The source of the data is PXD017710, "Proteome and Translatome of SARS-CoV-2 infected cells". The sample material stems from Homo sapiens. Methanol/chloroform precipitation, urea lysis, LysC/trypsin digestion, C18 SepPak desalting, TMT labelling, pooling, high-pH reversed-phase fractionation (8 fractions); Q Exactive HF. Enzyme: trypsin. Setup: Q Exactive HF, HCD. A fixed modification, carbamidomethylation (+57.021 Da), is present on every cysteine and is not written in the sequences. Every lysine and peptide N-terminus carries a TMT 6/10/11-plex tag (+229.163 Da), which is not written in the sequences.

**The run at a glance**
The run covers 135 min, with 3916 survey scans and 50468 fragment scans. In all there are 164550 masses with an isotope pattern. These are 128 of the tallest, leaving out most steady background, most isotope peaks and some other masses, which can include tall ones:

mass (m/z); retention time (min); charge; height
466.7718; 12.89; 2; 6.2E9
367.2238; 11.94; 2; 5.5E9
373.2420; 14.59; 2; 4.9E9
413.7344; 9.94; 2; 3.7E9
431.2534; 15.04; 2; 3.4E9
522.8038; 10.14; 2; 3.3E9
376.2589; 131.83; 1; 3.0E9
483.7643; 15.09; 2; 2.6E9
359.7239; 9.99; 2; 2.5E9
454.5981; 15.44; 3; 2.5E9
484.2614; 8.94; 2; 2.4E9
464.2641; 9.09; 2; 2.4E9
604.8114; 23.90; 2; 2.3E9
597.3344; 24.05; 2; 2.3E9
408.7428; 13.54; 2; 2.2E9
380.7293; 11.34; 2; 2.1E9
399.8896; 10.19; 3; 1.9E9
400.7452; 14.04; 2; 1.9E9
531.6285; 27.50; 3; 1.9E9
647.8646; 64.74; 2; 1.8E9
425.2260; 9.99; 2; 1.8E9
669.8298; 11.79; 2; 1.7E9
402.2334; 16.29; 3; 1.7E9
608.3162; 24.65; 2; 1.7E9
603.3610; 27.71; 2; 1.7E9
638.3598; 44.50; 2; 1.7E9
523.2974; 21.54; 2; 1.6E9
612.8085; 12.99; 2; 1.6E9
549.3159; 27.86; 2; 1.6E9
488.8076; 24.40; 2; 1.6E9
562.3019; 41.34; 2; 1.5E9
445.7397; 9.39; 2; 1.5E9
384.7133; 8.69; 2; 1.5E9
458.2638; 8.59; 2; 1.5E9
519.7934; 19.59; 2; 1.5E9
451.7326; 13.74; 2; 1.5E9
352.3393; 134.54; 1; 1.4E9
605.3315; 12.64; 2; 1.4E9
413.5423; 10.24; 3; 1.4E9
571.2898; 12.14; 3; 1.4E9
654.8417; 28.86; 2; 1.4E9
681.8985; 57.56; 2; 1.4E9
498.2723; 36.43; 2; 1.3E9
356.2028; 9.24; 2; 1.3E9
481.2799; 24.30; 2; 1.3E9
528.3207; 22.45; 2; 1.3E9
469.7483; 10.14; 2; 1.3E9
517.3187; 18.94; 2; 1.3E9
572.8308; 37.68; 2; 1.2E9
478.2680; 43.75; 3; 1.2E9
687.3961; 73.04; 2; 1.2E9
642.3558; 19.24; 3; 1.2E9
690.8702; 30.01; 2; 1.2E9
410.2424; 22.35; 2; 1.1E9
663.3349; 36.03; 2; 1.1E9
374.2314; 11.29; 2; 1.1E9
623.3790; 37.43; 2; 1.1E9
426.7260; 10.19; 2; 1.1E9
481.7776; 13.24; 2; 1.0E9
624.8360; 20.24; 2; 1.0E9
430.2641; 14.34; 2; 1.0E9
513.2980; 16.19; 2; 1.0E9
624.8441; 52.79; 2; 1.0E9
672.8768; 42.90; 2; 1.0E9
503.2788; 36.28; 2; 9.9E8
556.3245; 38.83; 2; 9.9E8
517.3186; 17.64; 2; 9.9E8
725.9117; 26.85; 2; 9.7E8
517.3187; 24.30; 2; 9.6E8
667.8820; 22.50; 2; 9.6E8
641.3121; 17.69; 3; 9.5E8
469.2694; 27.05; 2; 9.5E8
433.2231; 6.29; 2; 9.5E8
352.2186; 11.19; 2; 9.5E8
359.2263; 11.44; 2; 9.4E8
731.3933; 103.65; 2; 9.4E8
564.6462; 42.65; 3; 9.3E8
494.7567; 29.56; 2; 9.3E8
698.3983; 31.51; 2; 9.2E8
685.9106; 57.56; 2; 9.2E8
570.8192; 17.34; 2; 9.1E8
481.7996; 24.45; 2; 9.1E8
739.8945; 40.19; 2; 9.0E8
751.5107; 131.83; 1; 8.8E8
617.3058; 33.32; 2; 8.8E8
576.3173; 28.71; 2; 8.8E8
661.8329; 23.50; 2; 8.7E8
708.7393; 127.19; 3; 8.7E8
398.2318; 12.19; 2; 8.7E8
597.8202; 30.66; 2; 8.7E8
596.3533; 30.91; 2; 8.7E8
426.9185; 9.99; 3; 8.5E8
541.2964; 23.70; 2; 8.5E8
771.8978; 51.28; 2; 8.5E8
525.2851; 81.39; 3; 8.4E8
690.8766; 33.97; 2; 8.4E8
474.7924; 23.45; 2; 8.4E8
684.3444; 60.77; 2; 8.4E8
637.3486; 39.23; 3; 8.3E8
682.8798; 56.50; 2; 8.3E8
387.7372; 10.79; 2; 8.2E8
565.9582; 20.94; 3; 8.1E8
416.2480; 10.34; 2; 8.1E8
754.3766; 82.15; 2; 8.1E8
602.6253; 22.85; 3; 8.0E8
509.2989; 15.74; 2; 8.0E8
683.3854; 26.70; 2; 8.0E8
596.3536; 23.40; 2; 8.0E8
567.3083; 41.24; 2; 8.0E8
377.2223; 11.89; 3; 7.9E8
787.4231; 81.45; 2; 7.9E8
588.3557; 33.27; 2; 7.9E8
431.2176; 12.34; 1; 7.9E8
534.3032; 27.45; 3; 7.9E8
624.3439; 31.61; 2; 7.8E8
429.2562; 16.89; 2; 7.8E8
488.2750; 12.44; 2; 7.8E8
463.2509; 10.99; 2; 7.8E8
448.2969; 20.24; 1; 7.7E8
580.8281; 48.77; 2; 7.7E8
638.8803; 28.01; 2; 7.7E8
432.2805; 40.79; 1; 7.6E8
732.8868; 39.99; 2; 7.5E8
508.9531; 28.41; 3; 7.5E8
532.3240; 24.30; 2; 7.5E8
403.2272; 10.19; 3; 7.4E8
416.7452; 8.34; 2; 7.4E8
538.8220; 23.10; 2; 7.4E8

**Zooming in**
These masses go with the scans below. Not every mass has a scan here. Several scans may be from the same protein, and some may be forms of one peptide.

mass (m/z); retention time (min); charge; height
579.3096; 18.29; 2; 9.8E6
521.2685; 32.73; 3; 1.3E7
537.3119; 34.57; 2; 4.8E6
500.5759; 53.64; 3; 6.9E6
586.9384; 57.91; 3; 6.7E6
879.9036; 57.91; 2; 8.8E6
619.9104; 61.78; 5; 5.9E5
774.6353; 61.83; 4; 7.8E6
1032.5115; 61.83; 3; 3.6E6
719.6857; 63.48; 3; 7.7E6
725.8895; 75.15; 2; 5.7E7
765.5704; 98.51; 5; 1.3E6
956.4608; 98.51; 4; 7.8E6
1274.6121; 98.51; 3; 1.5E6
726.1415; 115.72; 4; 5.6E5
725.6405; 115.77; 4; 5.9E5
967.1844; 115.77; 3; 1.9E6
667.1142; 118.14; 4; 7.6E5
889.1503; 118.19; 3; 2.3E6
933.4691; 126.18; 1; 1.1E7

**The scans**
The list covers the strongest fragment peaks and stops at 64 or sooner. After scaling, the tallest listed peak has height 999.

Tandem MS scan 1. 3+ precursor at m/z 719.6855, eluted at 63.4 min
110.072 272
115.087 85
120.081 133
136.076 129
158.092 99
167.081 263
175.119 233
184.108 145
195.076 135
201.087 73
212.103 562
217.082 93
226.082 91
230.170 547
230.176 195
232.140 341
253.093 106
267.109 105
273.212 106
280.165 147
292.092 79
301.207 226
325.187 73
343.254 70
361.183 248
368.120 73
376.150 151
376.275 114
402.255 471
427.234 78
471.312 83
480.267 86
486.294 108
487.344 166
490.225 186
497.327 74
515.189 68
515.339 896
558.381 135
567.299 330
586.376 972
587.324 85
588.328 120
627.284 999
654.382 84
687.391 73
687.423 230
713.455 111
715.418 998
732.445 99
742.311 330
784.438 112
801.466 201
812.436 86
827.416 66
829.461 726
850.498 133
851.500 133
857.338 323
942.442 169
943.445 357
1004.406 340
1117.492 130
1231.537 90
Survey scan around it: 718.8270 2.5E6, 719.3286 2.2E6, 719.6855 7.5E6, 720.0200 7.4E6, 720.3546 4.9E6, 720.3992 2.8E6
Peptide: ATLAENPNLFDDHEEGR
ID confidence: very strong, 99%
From: Proline-rich protein 15-like protein (PRR15L, Q9BU68)
Marked peaks:
110.072: H immonium
120.081: F immonium
158.092: y1-NH3
175.119: y1
184.108: int NP-CO
201.087: int AE
212.103: int NP
230.170: whole tag
232.140: y2
253.093: int DH
267.109: int HE
273.212: a1
301.207: b1
325.187: int PNL
361.183: y3
368.120: int DDH
402.255: b2
487.344: a3
490.225: y4
497.327: b3-H2O
515.189: int FDDH
515.339: b3
558.381: a4
586.376: b4
627.284: y5
687.423: a5
715.418: b5
742.311: y6
801.466: a6
812.436: b6-NH3
829.461: b6
857.338: y7
1004.406: y8
1117.492: y9
1231.537: y10

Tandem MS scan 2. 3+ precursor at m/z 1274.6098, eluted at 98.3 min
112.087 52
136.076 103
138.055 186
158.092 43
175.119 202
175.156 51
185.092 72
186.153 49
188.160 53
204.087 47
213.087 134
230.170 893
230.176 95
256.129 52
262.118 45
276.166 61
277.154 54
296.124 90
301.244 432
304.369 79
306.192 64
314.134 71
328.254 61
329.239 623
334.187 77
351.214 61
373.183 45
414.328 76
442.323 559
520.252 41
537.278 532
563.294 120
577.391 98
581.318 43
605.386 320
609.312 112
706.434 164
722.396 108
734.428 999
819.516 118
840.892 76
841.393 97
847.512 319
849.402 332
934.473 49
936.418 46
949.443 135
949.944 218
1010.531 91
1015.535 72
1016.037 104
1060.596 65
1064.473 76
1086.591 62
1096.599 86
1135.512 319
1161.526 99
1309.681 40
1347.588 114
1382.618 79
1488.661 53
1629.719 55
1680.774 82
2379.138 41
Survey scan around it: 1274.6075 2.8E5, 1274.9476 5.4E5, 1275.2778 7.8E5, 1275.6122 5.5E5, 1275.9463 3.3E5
Peptide: VLYEIPDTYAQTEGDAEPPRPDAGGPNSDFNTR
ID confidence: strong, 90%
From: Proline-rich protein 15-like protein (PRR15L, Q9BU68)
Marked peaks:
112.087: R-NH3 immonium
136.076: Y immonium
158.092: y1-NH3
175.119: y1
185.092: int PD-CO
213.087: int PD
230.170: whole tag
262.118: int FN
276.166: y2
277.154: int LY
296.124: int PDT-H2O
301.244: a1
314.134: int PDT
329.239: b1
351.214: int PPR
373.183: y3-NH3
414.328: a2
442.323: b2
520.252: y4-NH3
537.278: y4
563.294: int PPRPD
577.391: a3
605.386: b3
706.434: a4
734.428: b4
819.516: a5
840.892: y16-NH3++
841.393: y16-NH3++ M+1
847.512: b5
849.402: y16++
949.443: y18++
949.944: y18++ M+1
1064.473: y10
1135.512: y11
1347.588: y13
1680.774: y16-NH3

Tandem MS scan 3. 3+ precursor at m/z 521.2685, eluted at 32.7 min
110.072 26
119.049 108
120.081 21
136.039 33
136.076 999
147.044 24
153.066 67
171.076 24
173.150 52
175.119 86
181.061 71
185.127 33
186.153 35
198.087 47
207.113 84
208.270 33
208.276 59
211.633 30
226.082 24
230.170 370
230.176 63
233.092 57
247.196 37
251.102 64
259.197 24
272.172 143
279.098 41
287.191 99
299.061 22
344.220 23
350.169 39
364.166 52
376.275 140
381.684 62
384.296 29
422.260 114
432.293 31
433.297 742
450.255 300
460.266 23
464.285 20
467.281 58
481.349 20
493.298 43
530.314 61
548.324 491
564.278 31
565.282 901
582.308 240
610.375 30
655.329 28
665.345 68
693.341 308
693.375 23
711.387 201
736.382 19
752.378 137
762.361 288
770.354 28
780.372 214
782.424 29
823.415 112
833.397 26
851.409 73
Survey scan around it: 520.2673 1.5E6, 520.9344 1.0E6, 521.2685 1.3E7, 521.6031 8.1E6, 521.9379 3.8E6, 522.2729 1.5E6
Peptide: GYDQSAYDGK
ID confidence: very strong, 99%
From: HLA class I histocompatibility antigen, C alpha chain (HLA-C, P10321)
Marked peaks:
136.076: Y immonium
230.170: whole tag
251.102: int YD-CO
259.197: a1
279.098: int YD
287.191: b1
376.275: y1
422.260: a2
433.297: y2
450.255: b2
530.314: y3-H2O
548.324: y3
565.282: b3
665.345: a4
693.341: b4
693.375: y4-H2O
711.387: y4
752.378: a5
762.361: b5-H2O
780.372: b5
782.424: y5
823.415: a6
833.397: b6-H2O
851.409: b6

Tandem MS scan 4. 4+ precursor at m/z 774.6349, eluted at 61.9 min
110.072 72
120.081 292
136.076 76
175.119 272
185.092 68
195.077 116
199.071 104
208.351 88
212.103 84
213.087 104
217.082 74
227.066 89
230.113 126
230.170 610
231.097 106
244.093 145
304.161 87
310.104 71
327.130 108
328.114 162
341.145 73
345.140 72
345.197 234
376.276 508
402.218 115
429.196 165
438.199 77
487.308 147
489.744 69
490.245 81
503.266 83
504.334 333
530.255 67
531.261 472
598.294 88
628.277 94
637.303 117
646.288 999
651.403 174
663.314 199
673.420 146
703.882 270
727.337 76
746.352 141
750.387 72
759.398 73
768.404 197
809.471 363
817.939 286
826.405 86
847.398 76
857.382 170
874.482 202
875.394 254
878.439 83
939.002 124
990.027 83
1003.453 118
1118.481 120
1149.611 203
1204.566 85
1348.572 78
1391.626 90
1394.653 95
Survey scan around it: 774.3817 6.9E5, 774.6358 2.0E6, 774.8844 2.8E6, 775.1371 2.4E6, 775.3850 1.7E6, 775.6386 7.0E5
Peptide: DGEDQTQDTELVETRPAGDGTFQK
ID confidence: very strong, 99%
From: HLA class I histocompatibility antigen, C alpha chain (HLA-C, P10321) (or a close relative)
Marked peaks:
120.081: F immonium
199.071: int DT-H2O
212.103: int QT-H2O
213.087: int TE-H2O
217.082: int DT
230.113: int QT
230.170: whole tag
231.097: int TE
244.093: int DQ
327.130: int DQT-H2O
341.145: int PAGD
345.140: int DQT
345.197: b1
376.276: y1
402.218: b2
487.308: y2-NH3
503.266: a3
504.334: y2
531.261: b3
628.277: b4-H2O
646.288: b4
651.403: y3
703.882: y11++
759.398: y12-H2O++
768.404: y12++
809.471: y5
817.939: y13++
847.398: a6
857.382: b6-H2O
874.482: y14++
875.394: b6
939.002: y15++
1003.453: b7
1118.481: b8
1149.611: y9
1348.572: b10

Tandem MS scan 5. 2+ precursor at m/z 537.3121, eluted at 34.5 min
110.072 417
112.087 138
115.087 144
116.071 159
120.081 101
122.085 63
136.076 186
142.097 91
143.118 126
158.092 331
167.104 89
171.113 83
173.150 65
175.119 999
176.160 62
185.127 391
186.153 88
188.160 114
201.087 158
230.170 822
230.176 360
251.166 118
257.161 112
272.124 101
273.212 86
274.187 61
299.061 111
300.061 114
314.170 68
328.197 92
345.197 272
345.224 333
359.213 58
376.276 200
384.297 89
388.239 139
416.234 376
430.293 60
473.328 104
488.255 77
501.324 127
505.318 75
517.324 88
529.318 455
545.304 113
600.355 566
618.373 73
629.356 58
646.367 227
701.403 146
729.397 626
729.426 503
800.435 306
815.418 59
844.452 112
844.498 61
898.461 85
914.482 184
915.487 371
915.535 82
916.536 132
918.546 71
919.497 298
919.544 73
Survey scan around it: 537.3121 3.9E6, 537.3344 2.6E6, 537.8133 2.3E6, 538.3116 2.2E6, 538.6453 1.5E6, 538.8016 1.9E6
Peptide: DLAAAIDR
ID confidence: moderate, 80%
From: Probable arginine--tRNA ligase, mitochondrial (RARS2, Q5T160), if the peptide is right
Marked peaks:
112.087: R-NH3 immonium
158.092: y1-NH3
175.119: y1
230.170: whole tag
345.197: b1
501.324: a3
529.318: b3
545.304: y5
600.355: b4
729.426: y7

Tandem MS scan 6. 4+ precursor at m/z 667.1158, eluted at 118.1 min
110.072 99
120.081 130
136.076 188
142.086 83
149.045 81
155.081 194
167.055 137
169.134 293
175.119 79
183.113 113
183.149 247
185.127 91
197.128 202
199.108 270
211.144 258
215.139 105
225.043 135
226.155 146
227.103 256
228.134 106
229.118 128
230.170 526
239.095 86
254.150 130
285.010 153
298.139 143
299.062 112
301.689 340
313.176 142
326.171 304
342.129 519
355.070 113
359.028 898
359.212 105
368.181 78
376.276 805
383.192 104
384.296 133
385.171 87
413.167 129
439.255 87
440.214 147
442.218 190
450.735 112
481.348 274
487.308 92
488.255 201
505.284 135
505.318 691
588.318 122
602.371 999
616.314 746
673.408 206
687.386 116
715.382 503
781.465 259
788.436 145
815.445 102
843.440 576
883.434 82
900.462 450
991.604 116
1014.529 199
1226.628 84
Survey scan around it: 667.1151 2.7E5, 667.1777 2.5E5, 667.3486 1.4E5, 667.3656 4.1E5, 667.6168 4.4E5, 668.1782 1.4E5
Peptide: EEQVQGPVELLSIPEDAPEK
ID confidence: very strong, 99%
From: ESF1 homolog (ESF1, Q9H501)
Marked peaks:
155.081: int GP
169.134: int PV-CO
183.149: int IP-CO
197.128: int PV
199.108: int PE-CO
211.144: int IP
227.103: int PE
228.134: int QV
229.118: int VE
230.170: whole tag
254.150: int GPV
298.139: int APE
301.689: y3++
326.171: int PVE
342.129: int PED
359.212: b1
376.276: y1
383.192: int GPVE
413.167: int PEDA
439.255: int PVEL
487.308: y2-H2O
488.255: b2
505.318: y2
588.318: a3
602.371: y3
616.314: b3
673.408: y4
687.386: a4
715.382: b4
788.436: y5
815.445: a5
843.440: b5
883.434: b6-NH3
900.462: b6
1014.529: y7

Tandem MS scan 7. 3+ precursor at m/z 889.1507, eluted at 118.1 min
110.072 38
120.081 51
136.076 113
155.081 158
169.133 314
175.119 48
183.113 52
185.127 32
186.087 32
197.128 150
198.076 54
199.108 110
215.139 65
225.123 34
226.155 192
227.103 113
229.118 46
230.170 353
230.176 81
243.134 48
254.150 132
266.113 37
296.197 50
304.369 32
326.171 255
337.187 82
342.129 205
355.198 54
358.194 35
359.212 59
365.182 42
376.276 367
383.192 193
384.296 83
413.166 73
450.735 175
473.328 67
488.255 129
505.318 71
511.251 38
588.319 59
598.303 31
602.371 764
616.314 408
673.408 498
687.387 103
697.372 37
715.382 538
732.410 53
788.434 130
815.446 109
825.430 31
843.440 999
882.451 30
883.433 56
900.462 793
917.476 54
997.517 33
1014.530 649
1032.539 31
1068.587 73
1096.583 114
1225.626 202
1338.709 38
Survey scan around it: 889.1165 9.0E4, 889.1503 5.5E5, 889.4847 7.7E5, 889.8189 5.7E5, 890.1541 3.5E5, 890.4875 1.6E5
The same neutral mass as scan 6, in a different charge state and at about the same time. Recurring here: that scan's b5, b6, y1, y2, y3, y4, y5 and y7.
Peptide: EEQVQGPVELLSIPEDAPEK
ID confidence: very strong, 99%
From: ESF1 homolog (ESF1, Q9H501)
Marked peaks:
155.081: int GP
169.133: int PV-CO
186.087: int QG
197.128: int PV
199.108: int PE-CO
215.139: int EL-CO
225.123: int EL-H2O
227.103: int PE
229.118: int VE
230.170: whole tag
243.134: int EL
254.150: int GPV
326.171: int PVE
342.129: int PED
359.212: b1
376.276: y1
383.192: int GPVE
413.166: int PEDA
488.255: b2
505.318: y2
588.319: a3
598.303: b3-H2O
602.371: y3
616.314: b3
673.408: y4
687.387: a4
697.372: b4-H2O
715.382: b4
788.434: y5
815.446: a5
825.430: b5-H2O
843.440: b5
882.451: b6-H2O
883.433: b6-NH3
900.462: b6
917.476: y6
997.517: b7
1014.530: y7
1068.587: a8
1096.583: b8
1225.626: b9
1338.709: b10

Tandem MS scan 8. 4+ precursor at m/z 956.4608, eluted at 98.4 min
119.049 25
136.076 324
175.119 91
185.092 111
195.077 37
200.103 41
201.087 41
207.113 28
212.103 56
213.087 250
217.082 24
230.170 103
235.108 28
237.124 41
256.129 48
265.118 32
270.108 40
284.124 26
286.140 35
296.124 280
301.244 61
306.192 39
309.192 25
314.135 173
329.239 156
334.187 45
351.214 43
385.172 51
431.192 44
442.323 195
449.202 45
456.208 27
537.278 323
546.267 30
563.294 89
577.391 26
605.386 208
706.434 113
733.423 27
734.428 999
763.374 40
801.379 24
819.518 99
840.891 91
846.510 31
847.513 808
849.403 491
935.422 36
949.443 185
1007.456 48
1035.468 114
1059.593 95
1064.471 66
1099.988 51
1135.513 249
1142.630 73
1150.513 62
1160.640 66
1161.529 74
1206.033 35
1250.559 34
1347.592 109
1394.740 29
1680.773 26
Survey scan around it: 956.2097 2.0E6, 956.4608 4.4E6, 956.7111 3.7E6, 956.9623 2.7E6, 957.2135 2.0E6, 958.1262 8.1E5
Peptide: VLYEIPDTYAQTEGDAEPPRPDAGGPNSDFNTR with an M+1 precursor
ID confidence: very strong, 99%
From: Proline-rich protein 15-like protein (PRR15L, Q9BU68)
Marked peaks:
136.076: Y immonium
175.119: y1
185.092: int PD-CO
200.103: int AQ
201.087: int AE
207.113: int YA-CO
212.103: int PN
213.087: int PD
217.082: int DT
230.170: whole tag
235.108: int YA
237.124: int TY-CO
265.118: int TY
284.124: int PDA
296.124: int PDT-H2O
301.244: a1
314.135: int PDT
329.239: b1
351.214: int PPR
442.323: b2
537.278: y4
563.294: int PPRPD
577.391: a3
605.386: b3
706.434: a4
734.428: b4
819.518: a5
840.891: y16-NH3++
847.513: b5
849.403: y16++
949.443: y18++
1007.456: y9
1035.468: y20++
1059.593: b7
1064.471: y10
1099.988: y21++
1135.513: y11
1142.630: b8-H2O
1150.513: y22++
1160.640: b8
1206.033: y23-NH3++
1347.592: y13
1394.740: b10
1680.773: y16-NH3

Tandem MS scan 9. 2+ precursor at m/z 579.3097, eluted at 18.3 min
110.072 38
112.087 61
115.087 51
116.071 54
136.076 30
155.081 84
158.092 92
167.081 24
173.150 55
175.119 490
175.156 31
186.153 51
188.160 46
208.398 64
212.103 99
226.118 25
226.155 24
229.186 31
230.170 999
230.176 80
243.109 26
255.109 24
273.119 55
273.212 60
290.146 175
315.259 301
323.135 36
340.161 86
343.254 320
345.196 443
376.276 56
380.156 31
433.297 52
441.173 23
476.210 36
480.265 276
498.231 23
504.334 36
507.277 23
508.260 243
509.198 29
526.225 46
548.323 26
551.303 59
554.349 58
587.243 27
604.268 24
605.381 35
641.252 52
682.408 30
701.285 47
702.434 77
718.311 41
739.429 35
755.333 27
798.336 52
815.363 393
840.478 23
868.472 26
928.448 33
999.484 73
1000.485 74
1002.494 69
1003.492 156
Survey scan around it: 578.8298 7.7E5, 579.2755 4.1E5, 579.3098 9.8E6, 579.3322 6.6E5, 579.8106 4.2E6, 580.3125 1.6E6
Peptide: LPNQGEDR
ID confidence: very strong, 99%
From: Mitochondrial genome maintenance exonuclease 1 (MGME1, Q9BQP7)
Marked peaks:
112.087: R-NH3 immonium
158.092: y1-NH3
175.119: y1
230.170: whole tag
273.119: y2-NH3
290.146: y2
315.259: a1
340.161: int PNQ
343.254: b1
476.210: y4
526.225: int PNQGE
554.349: b3
587.243: y5-NH3
604.268: y5
641.252: int PNQGED
682.408: b4
701.285: y6-NH3
718.311: y6
739.429: b5
798.336: y7-NH3
815.363: y7
840.478: a6
868.472: b6

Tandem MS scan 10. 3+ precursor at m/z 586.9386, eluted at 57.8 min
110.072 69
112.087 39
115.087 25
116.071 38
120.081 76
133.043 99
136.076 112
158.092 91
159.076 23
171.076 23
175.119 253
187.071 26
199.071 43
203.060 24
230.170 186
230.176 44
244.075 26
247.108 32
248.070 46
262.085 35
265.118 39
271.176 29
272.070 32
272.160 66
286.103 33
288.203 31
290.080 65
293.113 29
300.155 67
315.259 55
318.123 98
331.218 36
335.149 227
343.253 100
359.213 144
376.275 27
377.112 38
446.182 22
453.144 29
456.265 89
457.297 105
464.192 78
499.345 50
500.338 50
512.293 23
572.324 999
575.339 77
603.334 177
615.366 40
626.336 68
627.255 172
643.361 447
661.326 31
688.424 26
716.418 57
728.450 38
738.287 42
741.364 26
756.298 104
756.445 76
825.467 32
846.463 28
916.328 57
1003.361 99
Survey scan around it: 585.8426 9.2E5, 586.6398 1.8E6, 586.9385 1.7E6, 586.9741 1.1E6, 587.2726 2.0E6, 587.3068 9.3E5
Peptide: INDALSCEYECR
ID confidence: very strong, 99%
From: Protein FAM98B (FAM98B, Q52LJ0)
Marked peaks:
112.087: R-NH3 immonium
133.043: C(cam) immonium
136.076: Y immonium
158.092: y1-NH3
159.076: int DA-CO
175.119: y1
187.071: int DA
230.170: whole tag
248.070: int SC
262.085: int CE-CO
265.118: int EY-CO
272.070: int CE-H2O
272.160: int ALS
290.080: int CE
293.113: int EY
300.155: int DAL
315.259: a1
318.123: y2-NH3
335.149: y2
343.253: b1
377.112: int SCE
446.182: y3-H2O
453.144: int CEY
457.297: b2
464.192: y3
572.324: b3
615.366: a4
626.336: b4-NH3
627.255: y4
643.361: b4
728.450: a5
738.287: y5-H2O
756.298: y5
756.445: b5
825.467: b6-H2O
916.328: y6
1003.361: y7
Apparently also in the isolation window: EPFLEATDNSHLR (3+, m/z 586.64): y2 288.203, b2 456.265, y4 512.293, b3 603.334, b4 716.418, y6 741.364

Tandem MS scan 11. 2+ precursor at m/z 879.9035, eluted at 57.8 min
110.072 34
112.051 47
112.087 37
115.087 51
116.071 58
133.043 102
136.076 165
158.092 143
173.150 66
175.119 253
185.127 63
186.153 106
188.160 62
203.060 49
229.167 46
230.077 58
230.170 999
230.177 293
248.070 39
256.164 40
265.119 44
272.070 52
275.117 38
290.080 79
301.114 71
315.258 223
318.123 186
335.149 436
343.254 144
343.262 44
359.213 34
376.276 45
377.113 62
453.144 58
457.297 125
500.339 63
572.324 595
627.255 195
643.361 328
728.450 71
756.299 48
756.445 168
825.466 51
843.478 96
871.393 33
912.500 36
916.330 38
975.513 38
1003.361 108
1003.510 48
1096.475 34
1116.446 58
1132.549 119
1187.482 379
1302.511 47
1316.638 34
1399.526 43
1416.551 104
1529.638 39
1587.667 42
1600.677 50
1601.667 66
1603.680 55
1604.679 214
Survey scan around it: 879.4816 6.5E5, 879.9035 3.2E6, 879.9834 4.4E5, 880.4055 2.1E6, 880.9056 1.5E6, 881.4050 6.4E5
Same neutral mass as scan 10, in a different charge state and at about the same time. Shared peaks include that scan's b4, b5, y1, y2, y4, y5, y6 and y7.
Peptide: INDALSCEYECR
ID confidence: very strong, 99%
From: Protein FAM98B (FAM98B, Q52LJ0)
Marked peaks:
112.087: R-NH3 immonium
133.043: C(cam) immonium
136.076: Y immonium
158.092: y1-NH3
175.119: y1
185.127: int AL
230.077: int ND
230.170: whole tag
248.070: int SC
272.070: int CE-H2O
290.080: int CE
301.114: int NDA
315.258: a1
318.123: y2-NH3
335.149: y2
343.254: b1
377.113: int SCE
453.144: int CEY
457.297: b2
572.324: b3
627.255: y4
643.361: b4
728.450: a5
756.299: y5
756.445: b5
825.466: b6-H2O
843.478: b6
871.393: prec-NH3++
916.330: y6
975.513: a7
1003.361: y7
1003.510: b7
1116.446: y8
1132.549: b8
1187.482: y9
1302.511: y10
1399.526: y11-NH3
1416.551: y11

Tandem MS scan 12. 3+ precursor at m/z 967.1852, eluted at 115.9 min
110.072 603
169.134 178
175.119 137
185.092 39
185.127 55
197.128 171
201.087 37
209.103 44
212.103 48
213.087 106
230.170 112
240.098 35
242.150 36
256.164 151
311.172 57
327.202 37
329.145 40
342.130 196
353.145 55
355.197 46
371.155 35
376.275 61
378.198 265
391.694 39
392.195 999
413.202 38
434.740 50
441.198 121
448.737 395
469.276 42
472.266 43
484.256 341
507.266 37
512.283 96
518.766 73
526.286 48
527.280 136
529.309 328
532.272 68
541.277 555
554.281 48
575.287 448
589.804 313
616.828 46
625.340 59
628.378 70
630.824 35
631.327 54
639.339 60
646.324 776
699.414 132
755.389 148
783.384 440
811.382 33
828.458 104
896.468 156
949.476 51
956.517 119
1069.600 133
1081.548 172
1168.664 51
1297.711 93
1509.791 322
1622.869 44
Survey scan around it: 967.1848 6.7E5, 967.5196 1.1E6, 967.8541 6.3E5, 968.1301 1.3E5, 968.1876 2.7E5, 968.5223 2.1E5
Peptide: ETDAHLANPVLPDEVLQEAVPGSIR
ID confidence: very strong, 99%
From: General transcription and DNA repair factor IIH helicase subunit XPD (ERCC2, P18074)
Marked peaks:
110.072: H immonium
169.134: int PV-CO
175.119: y1
185.092: int PD-CO
185.127: int LA
197.128: int PV
201.087: int EA
209.103: int AH
212.103: int NP
213.087: int PD
230.170: whole tag
242.150: int LQ
311.172: int NPV
329.145: int QEA
342.130: int PDE
355.197: int PGSI
392.195: b5++
441.198: int PDEV
448.737: b6++
484.256: b7++
512.283: y5-NH3
529.309: y5
532.272: b8-H2O++
541.277: b8++
554.281: int PDEVL
575.287: b3
589.804: b9++
628.378: y6
630.824: b10-NH3++
631.327: b10-NH3++ M+1
639.339: b10++
646.324: b4
699.414: y7
755.389: a5
783.384: b5
828.458: y8
896.468: b6
956.517: y9
1069.600: y10
1081.548: b8
1168.664: y11
1297.711: y12
1509.791: y14
1622.869: y15

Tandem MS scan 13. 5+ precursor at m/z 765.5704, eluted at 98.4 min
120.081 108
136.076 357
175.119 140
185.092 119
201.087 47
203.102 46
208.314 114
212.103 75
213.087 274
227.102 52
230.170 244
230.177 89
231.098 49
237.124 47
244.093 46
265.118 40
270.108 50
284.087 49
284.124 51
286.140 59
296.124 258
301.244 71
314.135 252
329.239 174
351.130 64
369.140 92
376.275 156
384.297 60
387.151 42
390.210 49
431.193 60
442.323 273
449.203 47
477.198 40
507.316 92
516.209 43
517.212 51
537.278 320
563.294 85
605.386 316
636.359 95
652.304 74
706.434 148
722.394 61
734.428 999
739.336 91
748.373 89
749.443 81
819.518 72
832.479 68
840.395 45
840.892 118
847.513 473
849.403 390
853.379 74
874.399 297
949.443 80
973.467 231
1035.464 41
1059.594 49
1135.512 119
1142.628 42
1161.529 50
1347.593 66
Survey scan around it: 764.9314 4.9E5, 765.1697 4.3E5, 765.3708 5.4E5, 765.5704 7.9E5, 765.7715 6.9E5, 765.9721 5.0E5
Peptide: VLYEIPDTYAQTEGDAEPPRPDAGGPNSDFNTR with an M+2 precursor
ID confidence: very strong, 99%
From: Proline-rich protein 15-like protein (PRR15L, Q9BU68)
Marked peaks:
120.081: F immonium
136.076: Y immonium
175.119: y1
185.092: int PD-CO
201.087: int AE
203.102: int TE-CO
212.103: int PN
213.087: int PD
227.102: int EP
230.170: whole tag
231.098: int TE
237.124: int TY-CO
244.093: int GDA
265.118: int TY
284.124: int PDA
296.124: int PDT-H2O
301.244: a1
314.135: int PDT
329.239: b1
390.210: y3
442.323: b2
477.198: int PDTY
537.278: y4
563.294: int PPRPD
605.386: b3
652.304: y5
706.434: a4
734.428: b4
739.336: y6
819.518: a5
840.395: y16-H2O++
840.892: y16-NH3++
847.513: b5
849.403: y16++
853.379: y7
949.443: y18++
1035.464: y20++
1059.594: b7
1135.512: y11
1142.628: b8-H2O
1347.593: y13

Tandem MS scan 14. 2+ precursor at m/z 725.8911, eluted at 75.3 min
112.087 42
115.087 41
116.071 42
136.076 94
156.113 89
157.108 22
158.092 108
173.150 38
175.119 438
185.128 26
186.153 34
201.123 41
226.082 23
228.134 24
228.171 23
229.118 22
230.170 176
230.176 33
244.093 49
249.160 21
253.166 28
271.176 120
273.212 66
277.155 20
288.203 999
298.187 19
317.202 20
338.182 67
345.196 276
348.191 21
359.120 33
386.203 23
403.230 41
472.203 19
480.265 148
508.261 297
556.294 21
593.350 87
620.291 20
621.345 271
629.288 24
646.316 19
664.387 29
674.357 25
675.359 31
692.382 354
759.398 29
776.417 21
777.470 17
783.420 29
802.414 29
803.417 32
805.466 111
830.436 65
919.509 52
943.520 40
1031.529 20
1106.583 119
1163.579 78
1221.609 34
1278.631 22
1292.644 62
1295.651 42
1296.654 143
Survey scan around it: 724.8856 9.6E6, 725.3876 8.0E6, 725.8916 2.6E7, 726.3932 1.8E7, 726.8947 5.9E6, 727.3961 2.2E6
Peptide: DYIALNEDLR
ID confidence: strong, 95%
Also possible: DYLALNEDLR - very weak, 5%
Leucine and isoleucine cannot be told apart here.
From: HLA class I histocompatibility antigen, C alpha chain (HLA-C, P10321) (or a close relative)
Marked peaks under the best match:
112.087: R-NH3 immonium
136.076: Y immonium
157.108: y1-H2O
158.092: y1-NH3
175.119: y1
185.128: int IA
201.123: int DL-CO
226.082: int NE-H2O
228.134: int LN
229.118: int DL
230.170: whole tag
244.093: int NE
249.160: int YI-CO
271.176: y2-NH3
277.155: int YI
288.203: y2
317.202: a1
345.196: b1
348.191: int YIA
359.120: int NED
386.203: y3-NH3
403.230: y3
472.203: int LNED
480.265: a2
508.261: b2
593.350: a3
621.345: b3
629.288: y5-NH3
646.316: y5
664.387: a4
692.382: b4
759.398: y6
777.470: a5
805.466: b5
830.436: y7
919.509: b6
943.520: y8
1031.529: b7-NH3
1106.583: y9
1163.579: b8

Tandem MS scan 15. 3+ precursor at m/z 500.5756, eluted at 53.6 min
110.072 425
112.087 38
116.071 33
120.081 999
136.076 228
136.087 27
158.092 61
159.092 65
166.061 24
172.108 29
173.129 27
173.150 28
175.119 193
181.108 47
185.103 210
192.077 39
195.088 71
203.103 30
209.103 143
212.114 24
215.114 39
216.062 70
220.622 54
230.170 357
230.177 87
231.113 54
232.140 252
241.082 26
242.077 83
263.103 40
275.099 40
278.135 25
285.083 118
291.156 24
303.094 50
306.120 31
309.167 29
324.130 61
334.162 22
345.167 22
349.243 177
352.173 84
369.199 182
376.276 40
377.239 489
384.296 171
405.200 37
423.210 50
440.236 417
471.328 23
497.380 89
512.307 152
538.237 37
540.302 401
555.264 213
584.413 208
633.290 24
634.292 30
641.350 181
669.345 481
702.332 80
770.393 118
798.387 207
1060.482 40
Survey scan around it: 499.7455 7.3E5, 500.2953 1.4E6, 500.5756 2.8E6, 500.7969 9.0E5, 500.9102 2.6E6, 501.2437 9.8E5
Peptide: FYEEFDAHGR
ID confidence: very strong, 99%
From: General transcription and DNA repair factor IIH helicase subunit XPD (ERCC2, P18074)
Marked peaks:
110.072: H immonium
112.087: R-NH3 immonium
120.081: F immonium
136.076: Y immonium
158.092: y1-NH3
175.119: y1
181.108: int AH-CO
185.103: y3++
195.088: int HG
209.103: int AH
215.114: y2-NH3
220.622: y4++
230.170: whole tag
232.140: y2
263.103: int FD
278.135: y5++
324.130: int DAH
349.243: a1
352.173: y3-NH3
369.199: y3
377.239: b1
423.210: y4-NH3
440.236: y4
512.307: a2
538.237: y5-NH3
540.302: b2
555.264: y5
641.350: a3
669.345: b3
702.332: y6
770.393: a4
798.387: b4
1060.482: b6

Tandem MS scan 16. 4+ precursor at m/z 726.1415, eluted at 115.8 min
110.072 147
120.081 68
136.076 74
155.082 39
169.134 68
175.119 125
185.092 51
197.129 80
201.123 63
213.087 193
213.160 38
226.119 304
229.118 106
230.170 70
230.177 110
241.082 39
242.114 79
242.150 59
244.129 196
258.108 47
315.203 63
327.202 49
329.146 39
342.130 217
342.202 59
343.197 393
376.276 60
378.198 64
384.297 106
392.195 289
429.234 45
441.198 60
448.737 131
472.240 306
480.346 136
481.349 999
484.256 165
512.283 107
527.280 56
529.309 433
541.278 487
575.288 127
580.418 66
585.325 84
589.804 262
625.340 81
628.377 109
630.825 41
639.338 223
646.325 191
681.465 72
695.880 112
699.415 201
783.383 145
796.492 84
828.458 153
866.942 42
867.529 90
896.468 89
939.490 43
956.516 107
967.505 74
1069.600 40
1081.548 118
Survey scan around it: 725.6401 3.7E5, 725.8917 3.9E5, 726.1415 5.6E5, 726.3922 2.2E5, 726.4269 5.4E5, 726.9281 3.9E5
Peptide: ETDAHLANPVLPDEVLQEAVPGSIR with an M+2 precursor
ID confidence: very strong, 99%
From: General transcription and DNA repair factor IIH helicase subunit XPD (ERCC2, P18074)
Marked peaks:
110.072: H immonium
155.082: int PG
169.134: int PV-CO
175.119: y1
185.092: int PD-CO
197.129: int PV
201.123: int SI
213.087: int PD
213.160: int VL
229.118: int EV
230.170: whole tag
242.114: int PGS
242.150: int LQ
258.108: int QE
329.146: int QEA
342.130: int PDE
342.202: int EVL
392.195: b5++
441.198: int PDEV
448.737: b6++
484.256: b7++
512.283: y5-NH3
529.309: y5
541.278: b8++
575.288: b3
589.804: b9++
628.377: y6
630.825: b10-NH3++
639.338: b10++
646.325: b4
695.880: b11++
699.415: y7
783.383: b5
828.458: y8
896.468: b6
939.490: y9-NH3
956.516: y9
967.505: b7
1069.600: y10
1081.548: b8

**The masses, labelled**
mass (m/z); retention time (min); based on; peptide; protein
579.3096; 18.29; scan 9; LPNQGEDR; MGME1
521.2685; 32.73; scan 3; GYDQSAYDGK; HLA-C
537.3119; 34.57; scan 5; DLAAAIDR (uncertain); RARS2, if the peptide is right
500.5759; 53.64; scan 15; FYEEFDAHGR; ERCC2
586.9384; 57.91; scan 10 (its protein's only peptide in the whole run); INDALSCEYECR; FAM98B (rests on one peptide)
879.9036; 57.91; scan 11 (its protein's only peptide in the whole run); INDALSCEYECR; FAM98B (rests on one peptide)
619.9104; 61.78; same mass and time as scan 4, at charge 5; DGEDQTQDTELVETRPAGDGTFQK; HLA-C (or a close relative)
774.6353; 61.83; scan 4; DGEDQTQDTELVETRPAGDGTFQK; HLA-C (or a close relative)
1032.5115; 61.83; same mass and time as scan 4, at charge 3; DGEDQTQDTELVETRPAGDGTFQK; HLA-C (or a close relative)
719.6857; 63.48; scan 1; ATLAENPNLFDDHEEGR; PRR15L
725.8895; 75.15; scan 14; DYIALNEDLR; HLA-C (or a close relative)
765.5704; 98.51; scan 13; VLYEIPDTYAQTEGDAEPPRPDAGGPNSDFNTR with an M+2 precursor; PRR15L
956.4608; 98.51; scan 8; VLYEIPDTYAQTEGDAEPPRPDAGGPNSDFNTR with an M+1 precursor; PRR15L
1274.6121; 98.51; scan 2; VLYEIPDTYAQTEGDAEPPRPDAGGPNSDFNTR; PRR15L
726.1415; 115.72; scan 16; ETDAHLANPVLPDEVLQEAVPGSIR with an M+2 precursor; ERCC2
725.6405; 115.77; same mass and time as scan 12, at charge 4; ETDAHLANPVLPDEVLQEAVPGSIR; ERCC2
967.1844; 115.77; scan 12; ETDAHLANPVLPDEVLQEAVPGSIR; ERCC2
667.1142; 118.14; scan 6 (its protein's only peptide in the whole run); EEQVQGPVELLSIPEDAPEK; ESF1 (rests on one peptide)
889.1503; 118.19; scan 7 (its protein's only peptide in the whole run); EEQVQGPVELLSIPEDAPEK; ESF1 (rests on one peptide)
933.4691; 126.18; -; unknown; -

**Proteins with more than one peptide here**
- Scans 1, 2, 8 and 13: 2 peptides of Proline-rich protein 15-like protein (PRR15L, Q9BU68). These scans cover residues 22-54 and 84-100 of its 103 residues.
- Scans 3, 4 and 14: 3 peptides of HLA class I histocompatibility antigen, C alpha chain (HLA-C, P10321). These scans cover residues 136-155 and 244-267 of its 366 residues. 2 of the peptides could also come from a close relative.
- Scans 12, 15 and 16: 2 peptides of General transcription and DNA repair factor IIH helicase subunit XPD (ERCC2, P18074). These scans cover residues 157-166 and 300-324 of its 760 residues.